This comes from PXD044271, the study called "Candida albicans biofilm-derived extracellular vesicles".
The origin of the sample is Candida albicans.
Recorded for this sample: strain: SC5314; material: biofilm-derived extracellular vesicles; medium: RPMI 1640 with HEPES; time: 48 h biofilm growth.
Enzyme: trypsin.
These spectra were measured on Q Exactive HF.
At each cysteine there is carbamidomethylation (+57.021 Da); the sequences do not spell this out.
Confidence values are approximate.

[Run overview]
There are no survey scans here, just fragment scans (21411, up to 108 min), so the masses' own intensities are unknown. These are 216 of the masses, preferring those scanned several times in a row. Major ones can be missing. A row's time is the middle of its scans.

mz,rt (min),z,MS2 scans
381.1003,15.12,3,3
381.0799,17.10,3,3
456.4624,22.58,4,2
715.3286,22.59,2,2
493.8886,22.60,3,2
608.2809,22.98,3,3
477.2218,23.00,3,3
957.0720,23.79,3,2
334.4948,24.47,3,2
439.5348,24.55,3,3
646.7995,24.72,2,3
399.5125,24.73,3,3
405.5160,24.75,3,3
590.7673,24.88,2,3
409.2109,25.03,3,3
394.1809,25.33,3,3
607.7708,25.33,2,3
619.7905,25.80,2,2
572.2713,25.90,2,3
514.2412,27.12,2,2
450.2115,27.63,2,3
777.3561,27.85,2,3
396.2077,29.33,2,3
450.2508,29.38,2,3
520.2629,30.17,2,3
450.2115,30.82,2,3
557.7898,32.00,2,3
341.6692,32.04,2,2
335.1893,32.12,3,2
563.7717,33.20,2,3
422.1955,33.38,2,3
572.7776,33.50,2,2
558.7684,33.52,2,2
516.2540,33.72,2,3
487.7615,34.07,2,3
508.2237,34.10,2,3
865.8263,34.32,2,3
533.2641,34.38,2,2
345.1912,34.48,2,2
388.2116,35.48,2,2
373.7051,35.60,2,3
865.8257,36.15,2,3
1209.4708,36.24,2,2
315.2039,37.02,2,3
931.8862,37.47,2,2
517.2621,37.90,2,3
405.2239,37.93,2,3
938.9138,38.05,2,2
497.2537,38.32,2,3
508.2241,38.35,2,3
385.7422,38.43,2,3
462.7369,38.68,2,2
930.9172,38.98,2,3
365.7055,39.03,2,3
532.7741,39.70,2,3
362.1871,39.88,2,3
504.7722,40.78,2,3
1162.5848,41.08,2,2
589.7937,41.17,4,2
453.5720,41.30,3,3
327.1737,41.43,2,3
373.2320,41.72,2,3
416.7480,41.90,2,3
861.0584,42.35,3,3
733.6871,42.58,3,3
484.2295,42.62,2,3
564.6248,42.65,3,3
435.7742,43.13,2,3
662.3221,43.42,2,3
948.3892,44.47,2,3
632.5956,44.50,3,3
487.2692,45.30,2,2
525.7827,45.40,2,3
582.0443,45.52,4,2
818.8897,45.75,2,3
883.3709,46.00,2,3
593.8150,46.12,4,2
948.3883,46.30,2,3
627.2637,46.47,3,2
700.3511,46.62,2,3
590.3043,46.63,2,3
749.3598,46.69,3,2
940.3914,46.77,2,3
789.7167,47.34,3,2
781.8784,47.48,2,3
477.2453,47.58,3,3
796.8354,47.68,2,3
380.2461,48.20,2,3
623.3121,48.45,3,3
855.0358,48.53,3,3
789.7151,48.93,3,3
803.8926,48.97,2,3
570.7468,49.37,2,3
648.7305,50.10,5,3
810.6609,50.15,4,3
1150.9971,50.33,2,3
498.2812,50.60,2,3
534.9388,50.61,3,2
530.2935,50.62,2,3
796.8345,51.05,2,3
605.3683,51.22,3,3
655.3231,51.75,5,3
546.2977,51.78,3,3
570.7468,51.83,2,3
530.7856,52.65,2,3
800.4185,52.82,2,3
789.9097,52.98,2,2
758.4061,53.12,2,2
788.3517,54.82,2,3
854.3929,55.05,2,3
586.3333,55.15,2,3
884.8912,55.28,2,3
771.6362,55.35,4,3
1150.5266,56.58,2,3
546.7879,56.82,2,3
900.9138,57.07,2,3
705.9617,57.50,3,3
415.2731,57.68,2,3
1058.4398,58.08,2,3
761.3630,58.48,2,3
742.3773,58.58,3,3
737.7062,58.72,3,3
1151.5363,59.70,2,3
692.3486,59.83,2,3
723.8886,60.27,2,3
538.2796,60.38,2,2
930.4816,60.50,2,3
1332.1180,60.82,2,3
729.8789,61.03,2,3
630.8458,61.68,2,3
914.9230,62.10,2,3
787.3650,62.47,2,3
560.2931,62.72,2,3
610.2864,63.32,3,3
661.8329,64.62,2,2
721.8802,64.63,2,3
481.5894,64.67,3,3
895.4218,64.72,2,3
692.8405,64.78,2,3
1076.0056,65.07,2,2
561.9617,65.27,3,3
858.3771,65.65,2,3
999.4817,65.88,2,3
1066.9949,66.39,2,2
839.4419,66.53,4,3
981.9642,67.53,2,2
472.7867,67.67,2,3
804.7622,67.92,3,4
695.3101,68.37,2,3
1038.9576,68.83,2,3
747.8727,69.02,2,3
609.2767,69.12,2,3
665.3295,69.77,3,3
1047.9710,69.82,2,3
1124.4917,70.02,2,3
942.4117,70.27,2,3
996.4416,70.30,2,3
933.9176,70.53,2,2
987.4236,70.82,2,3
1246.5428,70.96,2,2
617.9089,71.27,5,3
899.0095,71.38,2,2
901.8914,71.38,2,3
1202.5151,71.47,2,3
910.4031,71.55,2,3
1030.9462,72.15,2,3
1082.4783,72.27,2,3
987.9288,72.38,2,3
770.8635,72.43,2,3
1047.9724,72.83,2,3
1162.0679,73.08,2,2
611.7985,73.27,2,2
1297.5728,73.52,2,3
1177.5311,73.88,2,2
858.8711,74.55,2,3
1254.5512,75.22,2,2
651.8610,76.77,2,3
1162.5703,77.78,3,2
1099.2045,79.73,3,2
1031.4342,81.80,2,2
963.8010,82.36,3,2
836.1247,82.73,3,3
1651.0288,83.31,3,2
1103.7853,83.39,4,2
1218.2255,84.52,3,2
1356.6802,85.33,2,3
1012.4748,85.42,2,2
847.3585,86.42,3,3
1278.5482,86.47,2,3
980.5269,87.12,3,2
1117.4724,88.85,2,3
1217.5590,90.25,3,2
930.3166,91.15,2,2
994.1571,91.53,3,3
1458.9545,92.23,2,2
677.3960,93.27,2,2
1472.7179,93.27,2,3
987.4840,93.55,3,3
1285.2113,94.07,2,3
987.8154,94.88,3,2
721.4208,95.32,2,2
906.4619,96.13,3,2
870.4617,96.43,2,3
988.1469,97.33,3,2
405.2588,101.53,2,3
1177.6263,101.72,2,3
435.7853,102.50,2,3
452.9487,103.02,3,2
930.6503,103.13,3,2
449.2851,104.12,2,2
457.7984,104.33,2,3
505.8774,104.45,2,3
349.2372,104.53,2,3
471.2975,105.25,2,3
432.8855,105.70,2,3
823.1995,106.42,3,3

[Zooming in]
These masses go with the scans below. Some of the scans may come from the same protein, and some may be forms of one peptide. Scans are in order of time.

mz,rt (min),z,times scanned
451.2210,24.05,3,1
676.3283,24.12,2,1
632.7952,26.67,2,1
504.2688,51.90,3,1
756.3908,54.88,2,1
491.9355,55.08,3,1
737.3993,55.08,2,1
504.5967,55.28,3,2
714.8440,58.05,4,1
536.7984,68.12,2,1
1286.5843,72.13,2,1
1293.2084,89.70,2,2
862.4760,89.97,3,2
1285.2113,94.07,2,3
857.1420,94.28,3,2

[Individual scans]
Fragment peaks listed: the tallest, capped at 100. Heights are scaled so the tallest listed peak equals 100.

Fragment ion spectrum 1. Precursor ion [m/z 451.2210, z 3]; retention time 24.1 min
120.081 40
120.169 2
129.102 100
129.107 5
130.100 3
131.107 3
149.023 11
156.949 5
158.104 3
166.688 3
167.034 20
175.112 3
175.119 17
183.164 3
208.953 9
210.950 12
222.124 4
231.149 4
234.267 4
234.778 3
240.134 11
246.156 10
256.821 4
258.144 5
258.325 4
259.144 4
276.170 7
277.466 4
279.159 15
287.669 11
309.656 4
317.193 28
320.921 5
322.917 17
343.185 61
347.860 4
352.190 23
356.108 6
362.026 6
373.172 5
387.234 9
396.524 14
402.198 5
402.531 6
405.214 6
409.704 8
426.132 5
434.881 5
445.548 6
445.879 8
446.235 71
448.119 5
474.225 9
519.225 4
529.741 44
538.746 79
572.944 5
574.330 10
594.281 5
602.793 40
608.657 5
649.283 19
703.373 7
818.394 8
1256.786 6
Top candidate: FKEEDEKEAAR
Probability: 99%
Ion assignments:
mz,ion
120.081,F immonium
175.119,y1
240.134,int KE-H2O
246.156,y2
258.144,int KE
259.144,b2-NH3
276.170,b2
279.159,y5-NH3^2
287.669,y5^2
317.193,y3
343.185,y6-H2O^2
352.190,y6^2
373.172,int DEK
402.198,y10^3
402.531,y10^3 13C
405.214,b3
409.704,y7^2
445.548,precursor-NH3^3
445.879,precursor-NH3^3 13C
446.235,y4
474.225,y8^2
529.741,y9-H2O^2
538.746,y9^2
574.330,y5
594.281,y10-NH3^2
602.793,y10^2
649.283,b5
703.373,y6
818.394,y7

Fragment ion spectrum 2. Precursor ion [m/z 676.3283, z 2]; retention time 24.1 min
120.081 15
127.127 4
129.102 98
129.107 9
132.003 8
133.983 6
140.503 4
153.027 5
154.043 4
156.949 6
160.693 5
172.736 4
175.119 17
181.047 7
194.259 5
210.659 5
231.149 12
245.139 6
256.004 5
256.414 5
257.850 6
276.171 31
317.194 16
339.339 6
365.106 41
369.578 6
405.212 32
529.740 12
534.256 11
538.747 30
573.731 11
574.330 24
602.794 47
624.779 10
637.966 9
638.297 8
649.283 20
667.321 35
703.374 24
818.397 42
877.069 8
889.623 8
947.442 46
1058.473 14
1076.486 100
Same neutral mass as scan 1, in a different charge state and at about the same time. Recurring here: scan 1's b5, y1, y3, y5, y6, y7, y9^2 and y10^2.
Top candidate: FKEEDEKEAAR
Probability: 99%
Ion assignments:
mz,ion
120.081,F immonium
175.119,y1
276.171,b2
317.194,y3
405.212,b3
529.740,y9-H2O^2
534.256,b4
538.747,y9^2
574.330,y5
602.794,y10^2
649.283,b5
667.321,precursor-H2O^2
703.374,y6
818.397,y7
947.442,y8
1058.473,y9-H2O
1076.486,y9

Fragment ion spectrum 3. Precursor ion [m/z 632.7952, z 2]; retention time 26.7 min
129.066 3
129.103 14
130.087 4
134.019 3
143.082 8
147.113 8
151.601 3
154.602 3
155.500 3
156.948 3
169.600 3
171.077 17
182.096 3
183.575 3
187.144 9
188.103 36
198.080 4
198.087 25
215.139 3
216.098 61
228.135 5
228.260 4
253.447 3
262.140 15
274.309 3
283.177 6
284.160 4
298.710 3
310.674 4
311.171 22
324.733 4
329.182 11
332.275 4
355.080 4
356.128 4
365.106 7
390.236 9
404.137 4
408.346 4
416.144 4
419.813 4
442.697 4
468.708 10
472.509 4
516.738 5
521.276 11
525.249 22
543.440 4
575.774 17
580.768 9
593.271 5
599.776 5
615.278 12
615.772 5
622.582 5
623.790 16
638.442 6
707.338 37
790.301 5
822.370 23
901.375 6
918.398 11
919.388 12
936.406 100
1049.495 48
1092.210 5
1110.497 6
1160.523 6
Top candidate: NTINDGEMKDK
Probability: 99%
Ion assignments:
mz,ion
129.103,y1-H2O
130.087,y1-NH3
147.113,y1
187.144,int TI-CO
188.103,a2
198.087,b2-H2O
215.139,int TI
216.098,b2
228.135,int IN
262.140,y2
311.171,b3-H2O
329.182,b3
390.236,y3
416.144,int NDGE
468.708,y8^2
516.738,y9-NH3^2
521.276,y4
525.249,y9^2
575.774,y10^2
615.278,b6
623.790,precursor-H2O^2
707.338,y6
822.370,y7
918.398,y8-H2O
919.388,y8-NH3
936.406,y8
1049.495,y9

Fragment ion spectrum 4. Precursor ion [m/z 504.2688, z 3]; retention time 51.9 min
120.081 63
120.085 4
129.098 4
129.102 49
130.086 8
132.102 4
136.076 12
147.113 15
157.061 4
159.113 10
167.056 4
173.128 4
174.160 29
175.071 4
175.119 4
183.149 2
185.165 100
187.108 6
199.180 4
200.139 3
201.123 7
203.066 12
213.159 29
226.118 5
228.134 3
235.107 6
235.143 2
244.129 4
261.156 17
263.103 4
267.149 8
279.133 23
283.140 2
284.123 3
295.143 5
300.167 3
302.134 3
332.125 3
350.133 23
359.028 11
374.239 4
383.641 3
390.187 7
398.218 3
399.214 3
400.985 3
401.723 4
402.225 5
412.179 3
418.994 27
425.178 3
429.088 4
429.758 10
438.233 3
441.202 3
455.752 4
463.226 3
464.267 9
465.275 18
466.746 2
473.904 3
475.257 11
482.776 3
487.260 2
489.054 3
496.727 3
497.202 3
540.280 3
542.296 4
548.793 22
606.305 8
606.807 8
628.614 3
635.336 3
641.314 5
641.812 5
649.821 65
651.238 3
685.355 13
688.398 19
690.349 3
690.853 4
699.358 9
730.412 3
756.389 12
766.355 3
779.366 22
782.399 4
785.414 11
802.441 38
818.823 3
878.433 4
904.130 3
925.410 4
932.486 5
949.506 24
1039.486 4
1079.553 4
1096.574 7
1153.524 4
Top candidate: LVSDFFNGKELNK
Probability: 99%
Ion assignments:
mz,ion
120.081,F immonium
129.102,y1-H2O
130.086,y1-NH3
147.113,y1
159.113,int VS-CO
175.071,int SD-CO
185.165,a2
187.108,int VS
200.139,int LN-CO
203.066,int SD
213.159,b2
228.134,int LN
235.107,int DF-CO
244.129,y2-NH3
261.156,y2
263.103,int DF
267.149,int FF-CO
284.123,int VSD-H2O
295.143,int FF
300.167,int NGK
302.134,int VSD
332.125,int SDF-H2O
350.133,int SDF
374.239,y3
401.723,y7^2
466.746,y8-NH3^2
475.257,y8^2
497.202,int SDFF
540.280,y9-NH3^2
548.793,y9^2
606.305,y10^2
606.807,y10^2 13C
641.314,y11-NH3^2
641.812,y11-NH3^2 13C
649.821,y11^2
688.398,y6
690.349,y12-H2O^2
690.853,y12-H2O^2 13C
699.358,y12^2
785.414,y7-NH3
802.441,y7
932.486,y8-NH3
949.506,y8
1079.553,y9-NH3
1096.574,y9

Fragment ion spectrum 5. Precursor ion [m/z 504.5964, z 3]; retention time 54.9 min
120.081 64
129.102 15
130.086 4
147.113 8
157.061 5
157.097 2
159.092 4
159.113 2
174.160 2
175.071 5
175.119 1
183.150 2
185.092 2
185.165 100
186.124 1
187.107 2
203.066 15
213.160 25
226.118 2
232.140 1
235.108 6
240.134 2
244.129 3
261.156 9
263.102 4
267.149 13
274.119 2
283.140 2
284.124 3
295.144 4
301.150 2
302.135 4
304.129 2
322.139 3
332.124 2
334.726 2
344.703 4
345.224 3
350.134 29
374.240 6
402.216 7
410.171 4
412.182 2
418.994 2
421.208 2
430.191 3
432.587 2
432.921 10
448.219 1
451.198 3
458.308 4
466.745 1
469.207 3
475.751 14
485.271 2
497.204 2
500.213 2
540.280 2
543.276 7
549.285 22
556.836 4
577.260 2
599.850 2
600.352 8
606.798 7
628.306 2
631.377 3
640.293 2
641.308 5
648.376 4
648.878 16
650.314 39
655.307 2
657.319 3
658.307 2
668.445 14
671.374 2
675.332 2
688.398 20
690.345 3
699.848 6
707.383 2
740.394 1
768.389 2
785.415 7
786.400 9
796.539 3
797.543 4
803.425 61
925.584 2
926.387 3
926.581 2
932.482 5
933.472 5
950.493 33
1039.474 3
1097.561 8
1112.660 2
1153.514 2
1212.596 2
Compared with scan 4, this peptide measures about 0.98 Da heavier. Recurring here: that scan's b2, y1, y2, y3 and y6. Shifted by that mass, divided by the ion's charge: scan 4's y7 to 803.425, y7^2 to 402.216, y8 to 950.493, y8^2 to 475.751, y9 to 1097.561.
Top candidate: LVSDFFN(deam)GKELNK
Probability: 99%
Ion assignments:
mz,ion
120.081,F immonium
129.102,y1-H2O
130.086,y1-NH3
147.113,y1
159.113,int VS-CO
175.071,int SD-CO
185.165,a2
186.124,int GK
187.107,int VS
203.066,int SD
213.160,b2
235.108,int DF-CO
244.129,y2-NH3
261.156,y2
263.102,int DF
267.149,int FF-CO
284.124,int VSD-H2O
295.144,int FF
301.150,int N(deam)GK
302.135,int VSD
332.124,int SDF-H2O
344.703,y6^2
350.134,int SDF
374.240,y3
402.216,y7^2
410.171,int DFF
430.191,int N(deam)GKE
448.219,int FN(deam)GK
466.745,y8-H2O^2
475.751,y8^2
485.271,y4-H2O
497.204,int SDFF
540.280,y9-H2O^2
549.285,y9^2
606.798,y10^2
631.377,y5
641.308,y11-H2O^2
650.314,y11^2
671.374,y6-NH3
688.398,y6
699.848,y12^2
785.415,y7-H2O
786.400,y7-NH3
803.425,y7
932.482,y8-H2O
933.472,y8-NH3
950.493,y8
1097.561,y9
1212.596,y10

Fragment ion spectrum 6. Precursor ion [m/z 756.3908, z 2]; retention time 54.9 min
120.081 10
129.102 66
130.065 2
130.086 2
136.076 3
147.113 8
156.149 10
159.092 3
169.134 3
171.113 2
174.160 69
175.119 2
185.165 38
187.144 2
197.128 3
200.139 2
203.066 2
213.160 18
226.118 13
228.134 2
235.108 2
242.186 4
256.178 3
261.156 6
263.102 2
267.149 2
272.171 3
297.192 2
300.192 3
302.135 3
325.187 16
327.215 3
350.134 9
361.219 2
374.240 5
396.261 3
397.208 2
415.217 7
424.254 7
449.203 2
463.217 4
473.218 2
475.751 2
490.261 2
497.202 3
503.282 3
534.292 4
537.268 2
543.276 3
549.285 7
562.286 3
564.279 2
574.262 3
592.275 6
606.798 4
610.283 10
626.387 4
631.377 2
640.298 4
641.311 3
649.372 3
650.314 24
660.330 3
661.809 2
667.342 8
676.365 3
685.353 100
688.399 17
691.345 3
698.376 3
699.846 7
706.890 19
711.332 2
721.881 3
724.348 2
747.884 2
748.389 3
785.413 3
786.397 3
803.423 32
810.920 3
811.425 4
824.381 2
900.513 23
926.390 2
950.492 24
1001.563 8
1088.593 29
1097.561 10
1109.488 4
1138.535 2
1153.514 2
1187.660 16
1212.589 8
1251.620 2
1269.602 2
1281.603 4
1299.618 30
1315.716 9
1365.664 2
The same neutral mass as scan 5, in a different charge state and at about the same time. Recurring here: scan 5's y8, y8^2, y9, y9^2, y10, y10^2, y11^2 and y12^2.
Top candidate: LVSDFFN(deam)GKELNK
Probability: 99%
Ion assignments:
mz,ion
120.081,F immonium
129.102,y1-H2O
130.086,y1-NH3
147.113,y1
185.165,a2
213.160,b2
261.156,y2
300.192,b3
302.135,int VSD
350.134,int SDF
374.240,y3
397.208,b4-H2O
415.217,b4
449.203,int VSDF
475.751,y8^2
497.202,int SDFF
503.282,y4
534.292,a5
549.285,y9^2
562.286,b5
606.798,y10^2
631.377,y5
641.311,y11-H2O^2
650.314,y11^2
688.399,y6
691.345,b6-H2O
699.846,y12^2
785.413,y7-H2O
786.397,y7-NH3
803.423,y7
824.381,b7
950.492,y8
1097.561,y9
1138.535,b10
1212.589,y10
1251.620,b11
1281.603,y11-H2O
1299.618,y11
1365.664,b12

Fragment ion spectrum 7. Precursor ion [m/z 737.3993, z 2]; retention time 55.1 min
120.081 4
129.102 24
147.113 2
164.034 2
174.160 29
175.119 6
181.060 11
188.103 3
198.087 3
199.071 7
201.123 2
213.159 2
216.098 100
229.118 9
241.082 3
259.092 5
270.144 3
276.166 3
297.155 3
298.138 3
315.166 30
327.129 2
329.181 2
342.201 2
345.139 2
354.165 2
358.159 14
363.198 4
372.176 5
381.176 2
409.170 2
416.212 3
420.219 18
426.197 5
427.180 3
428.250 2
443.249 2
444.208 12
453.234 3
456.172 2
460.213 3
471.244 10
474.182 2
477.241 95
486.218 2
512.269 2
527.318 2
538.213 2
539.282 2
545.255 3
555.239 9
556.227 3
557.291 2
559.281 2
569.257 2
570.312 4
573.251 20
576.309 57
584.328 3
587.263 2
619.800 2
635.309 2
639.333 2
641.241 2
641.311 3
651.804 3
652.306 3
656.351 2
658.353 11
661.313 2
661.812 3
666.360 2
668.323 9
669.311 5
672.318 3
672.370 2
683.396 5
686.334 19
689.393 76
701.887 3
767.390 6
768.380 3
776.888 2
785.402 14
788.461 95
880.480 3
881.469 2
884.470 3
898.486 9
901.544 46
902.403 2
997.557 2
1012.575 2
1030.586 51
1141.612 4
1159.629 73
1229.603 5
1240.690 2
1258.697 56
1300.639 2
Top candidate: SQVEEIVLVGGSTR
Probability: 99%
Ion assignments:
mz,ion
175.119,y1
188.103,a2
198.087,b2-H2O
199.071,b2-NH3
201.123,int VE-CO
213.159,int IV
216.098,b2
229.118,int VE
241.082,int EE-H2O
259.092,int EE
276.166,y2
297.155,b3-H2O
298.138,b3-NH3
315.166,b3
342.201,int EIV
354.165,int EEI-H2O
358.159,int VEE
363.198,y3
372.176,int EEI
416.212,a4
420.219,y4
426.197,b4-H2O
427.180,b4-NH3
444.208,b4
460.213,y5-NH3
471.244,int VEEI
477.241,y5
486.218,int QVEE
545.255,a5
555.239,b5-H2O
556.227,b5-NH3
559.281,y6-NH3
573.251,b5
576.309,y6
668.323,b6-H2O
669.311,b6-NH3
672.370,y7-NH3
686.334,b6
689.393,y7
767.390,b7-H2O
768.380,b7-NH3
785.402,b7
788.461,y8
880.480,b8-H2O
898.486,b8
901.544,y9
997.557,b9
1012.575,y10-H2O
1030.586,y10
1141.612,y11-H2O
1159.629,y11
1240.690,y12-H2O
1258.697,y12

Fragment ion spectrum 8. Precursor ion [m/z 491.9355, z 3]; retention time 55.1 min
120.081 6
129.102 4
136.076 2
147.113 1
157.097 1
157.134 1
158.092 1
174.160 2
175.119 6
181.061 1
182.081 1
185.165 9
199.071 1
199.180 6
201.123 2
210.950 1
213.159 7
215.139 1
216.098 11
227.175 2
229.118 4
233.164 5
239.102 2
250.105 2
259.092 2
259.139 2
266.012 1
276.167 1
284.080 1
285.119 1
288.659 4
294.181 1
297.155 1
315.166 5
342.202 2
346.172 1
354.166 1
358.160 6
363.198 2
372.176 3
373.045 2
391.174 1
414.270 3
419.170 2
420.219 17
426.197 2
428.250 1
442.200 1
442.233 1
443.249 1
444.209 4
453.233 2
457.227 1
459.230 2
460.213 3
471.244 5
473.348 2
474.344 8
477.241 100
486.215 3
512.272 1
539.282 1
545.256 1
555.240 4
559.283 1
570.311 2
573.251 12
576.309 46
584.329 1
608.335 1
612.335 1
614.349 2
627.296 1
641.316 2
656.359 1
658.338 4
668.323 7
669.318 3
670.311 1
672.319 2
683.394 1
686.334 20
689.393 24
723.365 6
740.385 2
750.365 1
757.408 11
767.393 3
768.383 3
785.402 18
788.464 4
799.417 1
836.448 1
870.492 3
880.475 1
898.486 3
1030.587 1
The same neutral mass as scan 7, at another charge and at about the same time. Shared peaks include that scan's y2, y3, y4, y5, y6, y7, y8 and y10.
Top candidate: SQVEEIVLVGGSTR
Probability: 99%
Ion assignments:
mz,ion
129.102,int VG-CO
157.097,int VG
158.092,y1-NH3
175.119,y1
185.165,int IV-CO
199.071,b2-NH3
201.123,int VE-CO
213.159,int IV
216.098,b2
229.118,int VE
259.092,int EE
259.139,y2-NH3
276.167,y2
288.659,y6^2
297.155,b3-H2O
315.166,b3
342.202,int EIV
346.172,y3-NH3
354.166,int EEI-H2O
358.160,int VEE
363.198,y3
372.176,int EEI
420.219,y4
426.197,b4-H2O
444.209,b4
459.230,y5-H2O
460.213,y5-NH3
471.244,int VEEI
477.241,y5
486.215,int QVEE
545.256,a5
555.240,b5-H2O
559.283,y6-NH3
573.251,b5
576.309,y6
658.338,a6
668.323,b6-H2O
686.334,b6
689.393,y7
757.408,a7
767.393,b7-H2O
768.383,b7-NH3
785.402,b7
788.464,y8
870.492,a8
880.475,b8-H2O
898.486,b8
1030.587,y10

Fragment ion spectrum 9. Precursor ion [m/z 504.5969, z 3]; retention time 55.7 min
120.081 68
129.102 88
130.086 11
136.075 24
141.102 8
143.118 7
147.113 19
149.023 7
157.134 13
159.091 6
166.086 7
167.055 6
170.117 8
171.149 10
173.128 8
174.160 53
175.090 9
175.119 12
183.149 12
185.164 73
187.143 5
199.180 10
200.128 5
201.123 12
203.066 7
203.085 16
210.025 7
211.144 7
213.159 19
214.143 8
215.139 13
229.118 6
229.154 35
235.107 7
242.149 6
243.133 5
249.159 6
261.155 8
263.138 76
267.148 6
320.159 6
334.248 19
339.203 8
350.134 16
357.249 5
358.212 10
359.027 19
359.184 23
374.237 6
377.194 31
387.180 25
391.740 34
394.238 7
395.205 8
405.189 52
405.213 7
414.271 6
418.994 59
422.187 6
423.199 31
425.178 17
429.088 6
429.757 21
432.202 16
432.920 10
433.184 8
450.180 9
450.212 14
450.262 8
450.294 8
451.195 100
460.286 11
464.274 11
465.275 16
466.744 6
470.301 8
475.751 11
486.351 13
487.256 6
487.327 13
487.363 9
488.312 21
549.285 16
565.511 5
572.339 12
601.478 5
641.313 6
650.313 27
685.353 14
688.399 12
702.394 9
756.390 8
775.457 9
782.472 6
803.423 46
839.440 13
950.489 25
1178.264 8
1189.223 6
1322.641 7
The same precursor as scan 5. The peaks in common include that scan's y2, y3, y6, y7, y8, y8^2, y9^2 and y11^2.
Top candidate: LVSDFFN(deam)GKELNK
Probability: 99%
Ion assignments:
mz,ion
120.081,F immonium
129.102,y1-H2O
130.086,y1-NH3
147.113,y1
185.164,a2
213.159,b2
261.155,y2
350.134,int SDF
374.237,y3
466.744,y8-H2O^2
475.751,y8^2
549.285,y9^2
641.313,y11-H2O^2
650.313,y11^2
688.399,y6
756.390,precursor^2
803.423,y7
950.489,y8

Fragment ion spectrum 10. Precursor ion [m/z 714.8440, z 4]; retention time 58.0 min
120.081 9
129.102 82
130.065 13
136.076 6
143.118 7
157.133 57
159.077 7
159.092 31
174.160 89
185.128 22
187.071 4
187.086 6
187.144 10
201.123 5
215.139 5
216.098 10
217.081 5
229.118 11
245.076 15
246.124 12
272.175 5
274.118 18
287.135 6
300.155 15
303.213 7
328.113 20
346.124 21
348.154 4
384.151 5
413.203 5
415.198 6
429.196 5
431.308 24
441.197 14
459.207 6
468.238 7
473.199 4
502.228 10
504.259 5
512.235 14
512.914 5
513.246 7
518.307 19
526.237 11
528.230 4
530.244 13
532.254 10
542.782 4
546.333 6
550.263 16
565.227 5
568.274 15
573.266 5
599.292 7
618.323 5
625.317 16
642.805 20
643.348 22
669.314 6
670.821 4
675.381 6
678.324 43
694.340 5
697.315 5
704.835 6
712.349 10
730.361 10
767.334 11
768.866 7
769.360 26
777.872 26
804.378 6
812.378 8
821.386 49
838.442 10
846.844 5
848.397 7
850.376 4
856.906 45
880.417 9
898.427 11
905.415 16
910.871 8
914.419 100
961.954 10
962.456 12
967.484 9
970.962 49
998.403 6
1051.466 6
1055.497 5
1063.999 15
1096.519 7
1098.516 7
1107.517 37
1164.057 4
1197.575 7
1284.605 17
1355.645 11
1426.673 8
Top candidate: AIDETISWLDASQAASTEEYEDKRK
Probability: 99%
Ion assignments:
mz,ion
129.102,y1-H2O
136.076,Y immonium
157.133,a2
159.077,int AS
159.092,W immonium
185.128,b2
187.071,int DA
187.144,int TI-CO
201.123,int IS
215.139,int TI
216.098,int SQ
217.081,int DE-CO
229.118,int ID
245.076,int DE
246.124,int SW-CO
274.118,int SW
287.135,int ASQ
300.155,b3
303.213,y2
328.113,int DET-H2O
346.124,int DET
415.198,int WLD
429.196,b4
431.308,y3
459.207,int IDET
502.228,int SWLD
512.235,b5-H2O
530.244,b5
546.333,y4
599.292,y9^2
625.317,b6-H2O
642.805,y10^2
669.314,y11-H2O^2
675.381,y5
678.324,y11^2
704.835,y12-H2O^2
712.349,b7-H2O
730.361,b7
768.866,y13-H2O^2
769.360,y13-NH3^2
777.872,y13^2
812.378,y14-H2O^2
821.386,y14^2
838.442,y6
848.397,y15-NH3^2
856.906,y15^2
898.427,b8-H2O
905.415,y16-H2O^2
914.419,y16^2
961.954,y17-H2O^2
962.456,y17-NH3^2
967.484,y7
970.962,y17^2
1055.497,y18-NH3^2
1063.999,y18^2
1096.519,y8
1098.516,y19-H2O^2
1107.517,y19^2
1164.057,y20^2
1197.575,y9
1284.605,y10
1355.645,y11
1426.673,y12

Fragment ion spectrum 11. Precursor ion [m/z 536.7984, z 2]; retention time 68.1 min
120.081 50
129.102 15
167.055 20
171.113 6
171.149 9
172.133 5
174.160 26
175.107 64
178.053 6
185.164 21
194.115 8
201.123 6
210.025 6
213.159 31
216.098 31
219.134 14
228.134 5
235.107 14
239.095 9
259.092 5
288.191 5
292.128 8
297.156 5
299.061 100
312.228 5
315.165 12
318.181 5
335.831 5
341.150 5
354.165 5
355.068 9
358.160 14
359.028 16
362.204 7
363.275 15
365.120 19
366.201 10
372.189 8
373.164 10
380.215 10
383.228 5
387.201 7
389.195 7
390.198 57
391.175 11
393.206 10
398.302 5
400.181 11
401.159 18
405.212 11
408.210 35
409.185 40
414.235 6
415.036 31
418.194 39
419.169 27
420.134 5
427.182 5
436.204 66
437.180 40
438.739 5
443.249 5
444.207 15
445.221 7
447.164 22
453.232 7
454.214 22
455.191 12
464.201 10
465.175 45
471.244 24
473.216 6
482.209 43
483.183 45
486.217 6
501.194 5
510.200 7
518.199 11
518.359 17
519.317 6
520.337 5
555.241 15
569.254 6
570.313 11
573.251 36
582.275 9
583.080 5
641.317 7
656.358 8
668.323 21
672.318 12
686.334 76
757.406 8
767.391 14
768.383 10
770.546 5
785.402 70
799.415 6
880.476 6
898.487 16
Compared with scan 7, this peptide measures about 401.20 Da lighter. The peaks in common include scan 7's b2, b3, b4, b5, b6, b7 and b8. Moved by the same mass: that scan's y6 to 175.107 (y2 here), y7 to 288.191 (y3 here).
Top candidate: SQVEEIVLVG
Probability: 99%
Ion assignments:
mz,ion
175.107,y2
216.098,b2
288.191,y3
297.156,b3-H2O
312.228,int VLV
315.165,b3
358.160,int VEE
427.182,b4-NH3
444.207,b4
471.244,int VEEI
486.217,int QVEE
555.241,b5-H2O
573.251,b5
668.323,b6-H2O
686.334,b6
757.406,a7
767.391,b7-H2O
768.383,b7-NH3
785.402,b7
880.476,b8-H2O
898.487,b8

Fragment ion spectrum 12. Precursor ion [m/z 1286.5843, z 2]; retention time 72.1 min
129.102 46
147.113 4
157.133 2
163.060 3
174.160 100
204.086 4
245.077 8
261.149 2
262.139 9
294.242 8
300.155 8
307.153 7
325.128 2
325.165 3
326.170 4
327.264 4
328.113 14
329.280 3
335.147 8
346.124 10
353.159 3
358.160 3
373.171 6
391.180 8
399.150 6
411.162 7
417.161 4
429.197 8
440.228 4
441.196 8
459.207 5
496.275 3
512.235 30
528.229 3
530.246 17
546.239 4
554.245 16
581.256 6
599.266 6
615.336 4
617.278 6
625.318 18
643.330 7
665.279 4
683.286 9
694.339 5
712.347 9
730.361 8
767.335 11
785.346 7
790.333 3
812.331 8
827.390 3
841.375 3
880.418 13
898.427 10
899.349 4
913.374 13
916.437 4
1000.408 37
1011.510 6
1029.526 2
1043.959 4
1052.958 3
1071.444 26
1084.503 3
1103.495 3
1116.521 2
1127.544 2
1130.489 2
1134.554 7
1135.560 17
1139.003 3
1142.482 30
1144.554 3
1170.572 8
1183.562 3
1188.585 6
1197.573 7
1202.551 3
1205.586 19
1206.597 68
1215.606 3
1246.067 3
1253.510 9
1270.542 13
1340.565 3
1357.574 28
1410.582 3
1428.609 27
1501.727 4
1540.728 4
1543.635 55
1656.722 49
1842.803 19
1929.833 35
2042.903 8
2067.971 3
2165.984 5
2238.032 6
Relative to scan 10, the neutral mass is about 284.19 Da lighter. Shared peaks include that scan's b3, b4, b5 and b7. Moved by the same mass: that scan's y3 to 147.113 (y1 here), y4 to 262.139 (y2 here), y5 to 391.180 (y3 here), y6 to 554.245 (y4 here), y7 to 683.286 (y5 here).
Top candidate: AIDETISWLDASQAASTEEYEDK
Probability: 99%
Ion assignments:
mz,ion
129.102,y1-H2O
147.113,y1
157.133,a2
245.077,int DE
262.139,y2
300.155,b3
328.113,int DET-H2O
346.124,int DET
358.160,int IDE
373.171,y3-H2O
391.180,y3
429.197,b4
459.207,int IDET
512.235,b5-H2O
530.246,b5
554.245,y4
615.336,a6
625.318,b6-H2O
643.330,b6
665.279,y5-H2O
683.286,y5
712.347,b7-H2O
730.361,b7
812.331,y6
898.427,b8-H2O
913.374,y7
916.437,b8
1000.408,y8
1011.510,b9-H2O
1029.526,b9
1071.444,y9
1142.482,y10
1144.554,b10
1197.573,b11-H2O
1253.510,y11-NH3
1270.542,y11
1357.574,y12
1428.609,y13
1501.727,b14
1543.635,y14
1656.722,y15
1842.803,y16
1929.833,y17
2042.903,y18

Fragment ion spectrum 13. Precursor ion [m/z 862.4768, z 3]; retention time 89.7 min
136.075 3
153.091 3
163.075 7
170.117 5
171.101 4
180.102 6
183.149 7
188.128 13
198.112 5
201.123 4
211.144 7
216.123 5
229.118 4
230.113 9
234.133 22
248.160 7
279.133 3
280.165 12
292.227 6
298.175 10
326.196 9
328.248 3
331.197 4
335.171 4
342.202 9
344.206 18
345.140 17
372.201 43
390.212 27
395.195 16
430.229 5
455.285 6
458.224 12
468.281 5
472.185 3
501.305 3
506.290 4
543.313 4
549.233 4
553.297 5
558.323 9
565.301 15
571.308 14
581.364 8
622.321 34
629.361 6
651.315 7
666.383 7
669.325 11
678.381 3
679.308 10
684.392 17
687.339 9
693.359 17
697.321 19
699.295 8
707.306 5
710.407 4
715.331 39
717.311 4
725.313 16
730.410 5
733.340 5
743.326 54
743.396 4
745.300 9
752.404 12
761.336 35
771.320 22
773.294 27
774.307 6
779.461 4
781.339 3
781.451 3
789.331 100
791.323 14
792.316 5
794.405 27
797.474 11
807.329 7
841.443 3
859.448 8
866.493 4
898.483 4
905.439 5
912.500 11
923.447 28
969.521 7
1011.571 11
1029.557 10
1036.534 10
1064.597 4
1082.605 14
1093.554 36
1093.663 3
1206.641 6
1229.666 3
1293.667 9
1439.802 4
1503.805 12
Top candidate: TQDLLLLDVAPLSLGIETAGGIM(ox)TK
Probability: 50%
Runners-up: TQDILLLDVAPLSLGIETAGGIM(ox)TK (confidence 50%)
I/L variants: identical fragment masses.
Ion assignments for the first candidate:
mz,ion
230.113,b2
248.160,y2
280.165,int PLS-H2O
298.175,int PLS
331.197,y3-CH4SO
342.202,int DLL
345.140,b3
395.195,y3
430.229,a4
455.285,int DLLL
458.224,b4
468.281,int PLSLG
501.305,y5-CH4SO
543.313,a5
553.297,b5-H2O
558.323,y6-CH4SO
565.301,y5
571.308,b5
581.364,int PLSLGI
622.321,y6
629.361,y7-CH4SO
666.383,b6-H2O
684.392,b6
693.359,y7
730.410,y8-CH4SO
743.396,y15-H2O^2
752.404,y15^2
779.461,b7-H2O
794.405,y8
797.474,b7
859.448,y9-CH4SO
905.439,y9-H2O
912.500,b8
923.447,y9
1011.571,b9
1029.557,y11-CH4SO
1036.534,y10
1064.597,y21^2
1082.605,b10
1093.554,y11
1206.641,y12
1229.666,y13-CH4SO
1293.667,y13
1439.802,y15-CH4SO
1503.805,y15

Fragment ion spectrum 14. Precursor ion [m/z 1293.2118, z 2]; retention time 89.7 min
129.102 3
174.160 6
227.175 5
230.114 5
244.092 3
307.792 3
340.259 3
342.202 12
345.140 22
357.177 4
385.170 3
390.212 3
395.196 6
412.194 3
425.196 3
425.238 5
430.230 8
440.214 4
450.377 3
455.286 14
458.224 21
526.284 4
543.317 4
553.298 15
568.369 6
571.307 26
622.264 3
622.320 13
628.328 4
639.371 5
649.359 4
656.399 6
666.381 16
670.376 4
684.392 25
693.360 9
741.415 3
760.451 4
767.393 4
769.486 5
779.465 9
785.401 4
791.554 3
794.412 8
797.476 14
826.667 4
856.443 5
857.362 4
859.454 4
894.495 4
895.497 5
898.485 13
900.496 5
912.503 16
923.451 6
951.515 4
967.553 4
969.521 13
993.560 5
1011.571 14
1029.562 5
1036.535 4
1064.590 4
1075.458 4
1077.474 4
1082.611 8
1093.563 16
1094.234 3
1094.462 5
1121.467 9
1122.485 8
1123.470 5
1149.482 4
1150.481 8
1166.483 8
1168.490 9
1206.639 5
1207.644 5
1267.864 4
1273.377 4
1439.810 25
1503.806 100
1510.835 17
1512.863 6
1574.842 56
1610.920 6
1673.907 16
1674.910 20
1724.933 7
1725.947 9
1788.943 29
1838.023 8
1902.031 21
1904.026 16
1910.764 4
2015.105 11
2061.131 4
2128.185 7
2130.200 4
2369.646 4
Top candidate: TQDLLLLDVAPLSLGIETAGGIM(ox)TK
Probability: 50%
Runners-up: TQDILLLDVAPLSLGIETAGGIM(ox)TK (confidence 50%)
I/L variants: identical fragment masses.
Ion assignments for the first candidate:
mz,ion
129.102,y1-H2O
227.175,int LL
230.114,b2
244.092,int QD
340.259,int LLL
342.202,int DLL
345.140,b3
357.177,int QDL
395.196,y3
430.230,a4
440.214,b4-H2O
455.286,int DLLL
458.224,b4
543.317,a5
553.298,b5-H2O
571.307,b5
622.320,y6
656.399,a6
666.381,b6-H2O
684.392,b6
693.360,y7
769.486,a7
779.465,b7-H2O
794.412,y8
797.476,b7
859.454,y9-CH4SO
894.495,b8-H2O
912.503,b8
923.451,y9
951.515,y19^2
993.560,b9-H2O
1011.571,b9
1029.562,y11-CH4SO
1036.535,y10
1064.590,y21^2
1082.611,b10
1093.563,y11
1206.639,y12
1207.644,y12 13C
1439.810,y15-CH4SO
1503.806,y15
1574.842,y16
1673.907,y17
1674.910,y17 13C
1724.933,y18-CH4SO
1725.947,y18-CH4SO 13C
1788.943,y18
1838.023,y19-CH4SO
1902.031,y19
2015.105,y20
2061.131,b21-NH3
2128.185,y21

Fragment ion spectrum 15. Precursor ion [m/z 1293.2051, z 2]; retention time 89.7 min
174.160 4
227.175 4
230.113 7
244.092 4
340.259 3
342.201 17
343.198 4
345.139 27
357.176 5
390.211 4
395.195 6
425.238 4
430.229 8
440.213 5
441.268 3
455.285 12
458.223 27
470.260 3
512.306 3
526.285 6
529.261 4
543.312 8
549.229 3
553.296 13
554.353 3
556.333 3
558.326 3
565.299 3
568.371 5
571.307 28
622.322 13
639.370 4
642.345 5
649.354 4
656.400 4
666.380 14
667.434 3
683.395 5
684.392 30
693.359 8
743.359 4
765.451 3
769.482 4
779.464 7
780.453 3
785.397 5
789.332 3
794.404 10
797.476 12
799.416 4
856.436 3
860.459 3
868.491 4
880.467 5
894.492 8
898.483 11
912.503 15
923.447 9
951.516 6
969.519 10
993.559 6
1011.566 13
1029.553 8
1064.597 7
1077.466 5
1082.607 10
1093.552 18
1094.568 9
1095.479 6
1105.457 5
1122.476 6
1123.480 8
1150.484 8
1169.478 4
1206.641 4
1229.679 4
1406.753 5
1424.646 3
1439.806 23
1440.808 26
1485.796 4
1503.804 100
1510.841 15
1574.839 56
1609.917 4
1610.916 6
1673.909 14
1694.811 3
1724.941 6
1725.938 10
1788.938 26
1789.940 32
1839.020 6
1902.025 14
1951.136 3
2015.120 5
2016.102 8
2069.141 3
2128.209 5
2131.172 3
Top candidate: TQDLLLLDVAPLSLGIETAGGIM(ox)TK
Probability: 50%
Runners-up: TQDILLLDVAPLSLGIETAGGIM(ox)TK (confidence 50%)
I/L variants: identical fragment masses.
Ion assignments for the first candidate:
mz,ion
227.175,int LL
230.113,b2
244.092,int QD
340.259,int LLL
342.201,int DLL
345.139,b3
357.176,int QDL
395.195,y3
430.229,a4
440.213,b4-H2O
441.268,int LLDV
455.285,int DLLL
458.223,b4
470.260,int QDLL
543.312,a5
553.296,b5-H2O
558.326,y6-CH4SO
565.299,y5
571.307,b5
622.322,y6
656.400,a6
666.380,b6-H2O
684.392,b6
693.359,y7
769.482,a7
779.464,b7-H2O
780.453,b7-NH3
794.404,y8
797.476,b7
894.492,b8-H2O
912.503,b8
923.447,y9
951.516,y19^2
993.559,b9-H2O
1011.566,b9
1029.553,y11-CH4SO
1064.597,y21^2
1082.607,b10
1093.552,y11
1206.641,y12
1229.679,y13-CH4SO
1406.753,y14
1439.806,y15-CH4SO
1440.808,y15-CH4SO 13C
1485.796,y15-H2O
1503.804,y15
1510.841,y16-CH4SO
1574.839,y16
1609.917,y17-CH4SO
1610.916,y17-CH4SO 13C
1673.909,y17
1724.941,y18-CH4SO
1725.938,y18-CH4SO 13C
1788.938,y18
1789.940,y18 13C
1902.025,y19
2015.120,y20

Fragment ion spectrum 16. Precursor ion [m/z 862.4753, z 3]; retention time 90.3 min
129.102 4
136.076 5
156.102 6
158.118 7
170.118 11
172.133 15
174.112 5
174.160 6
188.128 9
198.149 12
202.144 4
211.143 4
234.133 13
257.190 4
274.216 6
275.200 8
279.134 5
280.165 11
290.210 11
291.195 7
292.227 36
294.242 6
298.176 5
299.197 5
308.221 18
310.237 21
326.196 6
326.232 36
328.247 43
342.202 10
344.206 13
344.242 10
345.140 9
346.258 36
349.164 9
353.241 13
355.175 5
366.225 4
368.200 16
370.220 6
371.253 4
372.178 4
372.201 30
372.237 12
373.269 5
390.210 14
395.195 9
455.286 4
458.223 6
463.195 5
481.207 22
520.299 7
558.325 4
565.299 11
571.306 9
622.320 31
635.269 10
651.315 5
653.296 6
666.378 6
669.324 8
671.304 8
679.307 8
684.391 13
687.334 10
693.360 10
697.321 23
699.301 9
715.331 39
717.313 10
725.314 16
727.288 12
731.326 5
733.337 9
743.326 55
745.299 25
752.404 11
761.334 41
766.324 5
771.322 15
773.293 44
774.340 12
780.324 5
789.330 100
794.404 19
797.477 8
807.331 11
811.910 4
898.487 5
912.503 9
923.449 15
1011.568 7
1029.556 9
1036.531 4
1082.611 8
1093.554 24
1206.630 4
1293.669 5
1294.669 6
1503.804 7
Top candidate: TQDLLLLDVAPLSLGIETAGGIM(ox)TK
Probability: 50%
Runners-up: TQDILLLDVAPLSLGIETAGGIM(ox)TK (confidence 50%)
I/L variants: identical fragment masses.
Ion assignments for the first candidate:
mz,ion
129.102,y1-H2O
345.140,b3
395.195,y3
458.223,b4
558.325,y6-CH4SO
565.299,y5
571.306,b5
622.320,y6
666.378,b6-H2O
684.391,b6
693.360,y7
752.404,y15^2
794.404,y8
797.477,b7
912.503,b8
923.449,y9
1011.568,b9
1029.556,y11-CH4SO
1036.531,y10
1082.611,b10
1093.554,y11
1206.630,y12
1293.669,y13
1294.669,y13 13C
1503.804,y15

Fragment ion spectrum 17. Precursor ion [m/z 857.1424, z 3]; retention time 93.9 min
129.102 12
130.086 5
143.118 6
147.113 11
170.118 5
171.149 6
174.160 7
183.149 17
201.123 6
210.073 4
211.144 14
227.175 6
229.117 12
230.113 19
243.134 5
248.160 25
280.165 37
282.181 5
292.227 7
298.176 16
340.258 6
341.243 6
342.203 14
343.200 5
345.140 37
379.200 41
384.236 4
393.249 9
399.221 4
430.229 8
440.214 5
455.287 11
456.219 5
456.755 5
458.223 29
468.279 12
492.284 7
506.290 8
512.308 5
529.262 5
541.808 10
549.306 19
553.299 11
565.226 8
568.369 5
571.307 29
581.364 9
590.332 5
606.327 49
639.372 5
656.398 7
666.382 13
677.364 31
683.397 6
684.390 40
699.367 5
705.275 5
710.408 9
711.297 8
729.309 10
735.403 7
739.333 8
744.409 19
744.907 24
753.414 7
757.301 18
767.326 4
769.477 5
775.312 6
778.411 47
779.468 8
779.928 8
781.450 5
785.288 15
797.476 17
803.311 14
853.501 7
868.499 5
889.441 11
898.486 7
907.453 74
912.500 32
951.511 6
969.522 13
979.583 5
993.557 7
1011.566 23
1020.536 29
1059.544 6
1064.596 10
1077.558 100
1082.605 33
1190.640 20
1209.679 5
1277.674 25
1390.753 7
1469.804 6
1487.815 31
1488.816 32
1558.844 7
Top candidate: TQDLLLLDVAPLSLGIETAGGIMTK
Probability: 50%
Runners-up: TQDILLLDVAPLSLGIETAGGIMTK (confidence 50%)
I/L variants: identical fragment masses.
Ion assignments for the first candidate:
mz,ion
129.102,y1-H2O
130.086,y1-NH3
147.113,y1
183.149,int PL-CO
201.123,int LS
211.144,int PL
227.175,int LL
229.117,int DL
230.113,b2
243.134,int IE
248.160,y2
280.165,int PLS-H2O
282.181,int APL
298.176,int PLS
340.258,int LLL
342.203,int DLL
345.140,b3
379.200,y3
399.221,int LDVA
430.229,a4
440.214,b4-H2O
455.287,int DLLL
458.223,b4
468.279,int PLSLG
492.284,y4
549.306,y5
553.299,b5-H2O
571.307,b5
581.364,int PLSLGI
606.327,y6
656.398,a6
666.382,b6-H2O
677.364,y7
684.390,b6
735.403,y15-H2O^2
744.409,y15^2
744.907,y15^2 13C
769.477,a7
778.411,y8
779.468,b7-H2O
779.928,y16^2
797.476,b7
889.441,y9-H2O
907.453,y9
912.500,b8
993.557,b9-H2O
1011.566,b9
1020.536,y10
1059.544,y11-H2O
1064.596,b10-H2O
1077.558,y11
1082.605,b10
1190.640,y12
1277.674,y13
1390.753,y14
1469.804,y15-H2O
1487.815,y15
1488.816,y15 13C
1558.844,y16

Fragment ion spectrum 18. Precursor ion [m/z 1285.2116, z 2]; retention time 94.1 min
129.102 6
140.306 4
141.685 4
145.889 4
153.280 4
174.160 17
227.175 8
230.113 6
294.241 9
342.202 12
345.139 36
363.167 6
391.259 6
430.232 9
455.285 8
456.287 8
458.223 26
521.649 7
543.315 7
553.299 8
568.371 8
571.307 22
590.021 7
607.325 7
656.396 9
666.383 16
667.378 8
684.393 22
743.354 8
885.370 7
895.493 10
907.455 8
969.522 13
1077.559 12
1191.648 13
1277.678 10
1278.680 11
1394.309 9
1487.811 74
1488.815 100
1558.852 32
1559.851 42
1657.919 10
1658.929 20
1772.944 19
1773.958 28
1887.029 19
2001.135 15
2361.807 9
Top candidate: TQDLLLLDVAPLSLGIETAGGIMTK
Probability: 50%
Runners-up: TQDILLLDVAPLSLGIETAGGIMTK (confidence 50%)
I/L variants: identical fragment masses.
Ion assignments for the first candidate:
mz,ion
129.102,y1-H2O
227.175,int LL
230.113,b2
342.202,int DLL
345.139,b3
430.232,a4
455.285,int DLLL
458.223,b4
543.315,a5
553.299,b5-H2O
571.307,b5
656.396,a6
666.383,b6-H2O
684.393,b6
907.455,y9
1077.559,y11
1277.678,y13
1278.680,y13 13C
1487.811,y15
1488.815,y15 13C
1558.852,y16
1559.851,y16 13C
1657.919,y17
1772.944,y18
1773.958,y18 13C

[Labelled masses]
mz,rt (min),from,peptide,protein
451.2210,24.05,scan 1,FKEEDEKEAAR,HSP70
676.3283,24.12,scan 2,FKEEDEKEAAR,HSP70
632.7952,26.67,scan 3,NTINDGEMKDK,HSP70
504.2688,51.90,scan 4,LVSDFFNGKELNK,HSP70
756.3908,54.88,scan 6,LVSDFFN(deam)GKELNK,HSP70
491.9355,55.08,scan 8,SQVEEIVLVGGSTR,HSP70
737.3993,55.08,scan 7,SQVEEIVLVGGSTR,HSP70
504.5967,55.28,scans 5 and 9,LVSDFFN(deam)GKELNK,HSP70
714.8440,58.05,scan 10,AIDETISWLDASQAASTEEYEDKRK,HSP70
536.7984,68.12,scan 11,SQVEEIVLVG,HSP70
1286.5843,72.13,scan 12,AIDETISWLDASQAASTEEYEDK,HSP70
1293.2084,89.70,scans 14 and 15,TQDLLLLDVAPLSLGIETAGGIM(ox)TK (I or L uncertain),HSP70 (or a close relative)
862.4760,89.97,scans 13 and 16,TQDLLLLDVAPLSLGIETAGGIM(ox)TK (I or L uncertain),HSP70 (or a close relative)
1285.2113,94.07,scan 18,TQDLLLLDVAPLSLGIETAGGIMTK (I or L uncertain),HSP70 (or a close relative)
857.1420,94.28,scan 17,TQDLLLLDVAPLSLGIETAGGIMTK (I or L uncertain),HSP70 (or a close relative)

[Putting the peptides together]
- Scans 1, 2, 3, 4, 5, 6, 7, 8, 9, 10, 11, 12, 13, 14, 15, 16, 17 and 18: 8 peptides of Heat shock protein HSP70 (HSP70, P41797). These scans cover residues 328-341, 348-360, 387-411, 524-534, 550-560 and 572-596 of its 656 residues. 1 of the peptides could also come from a close relative.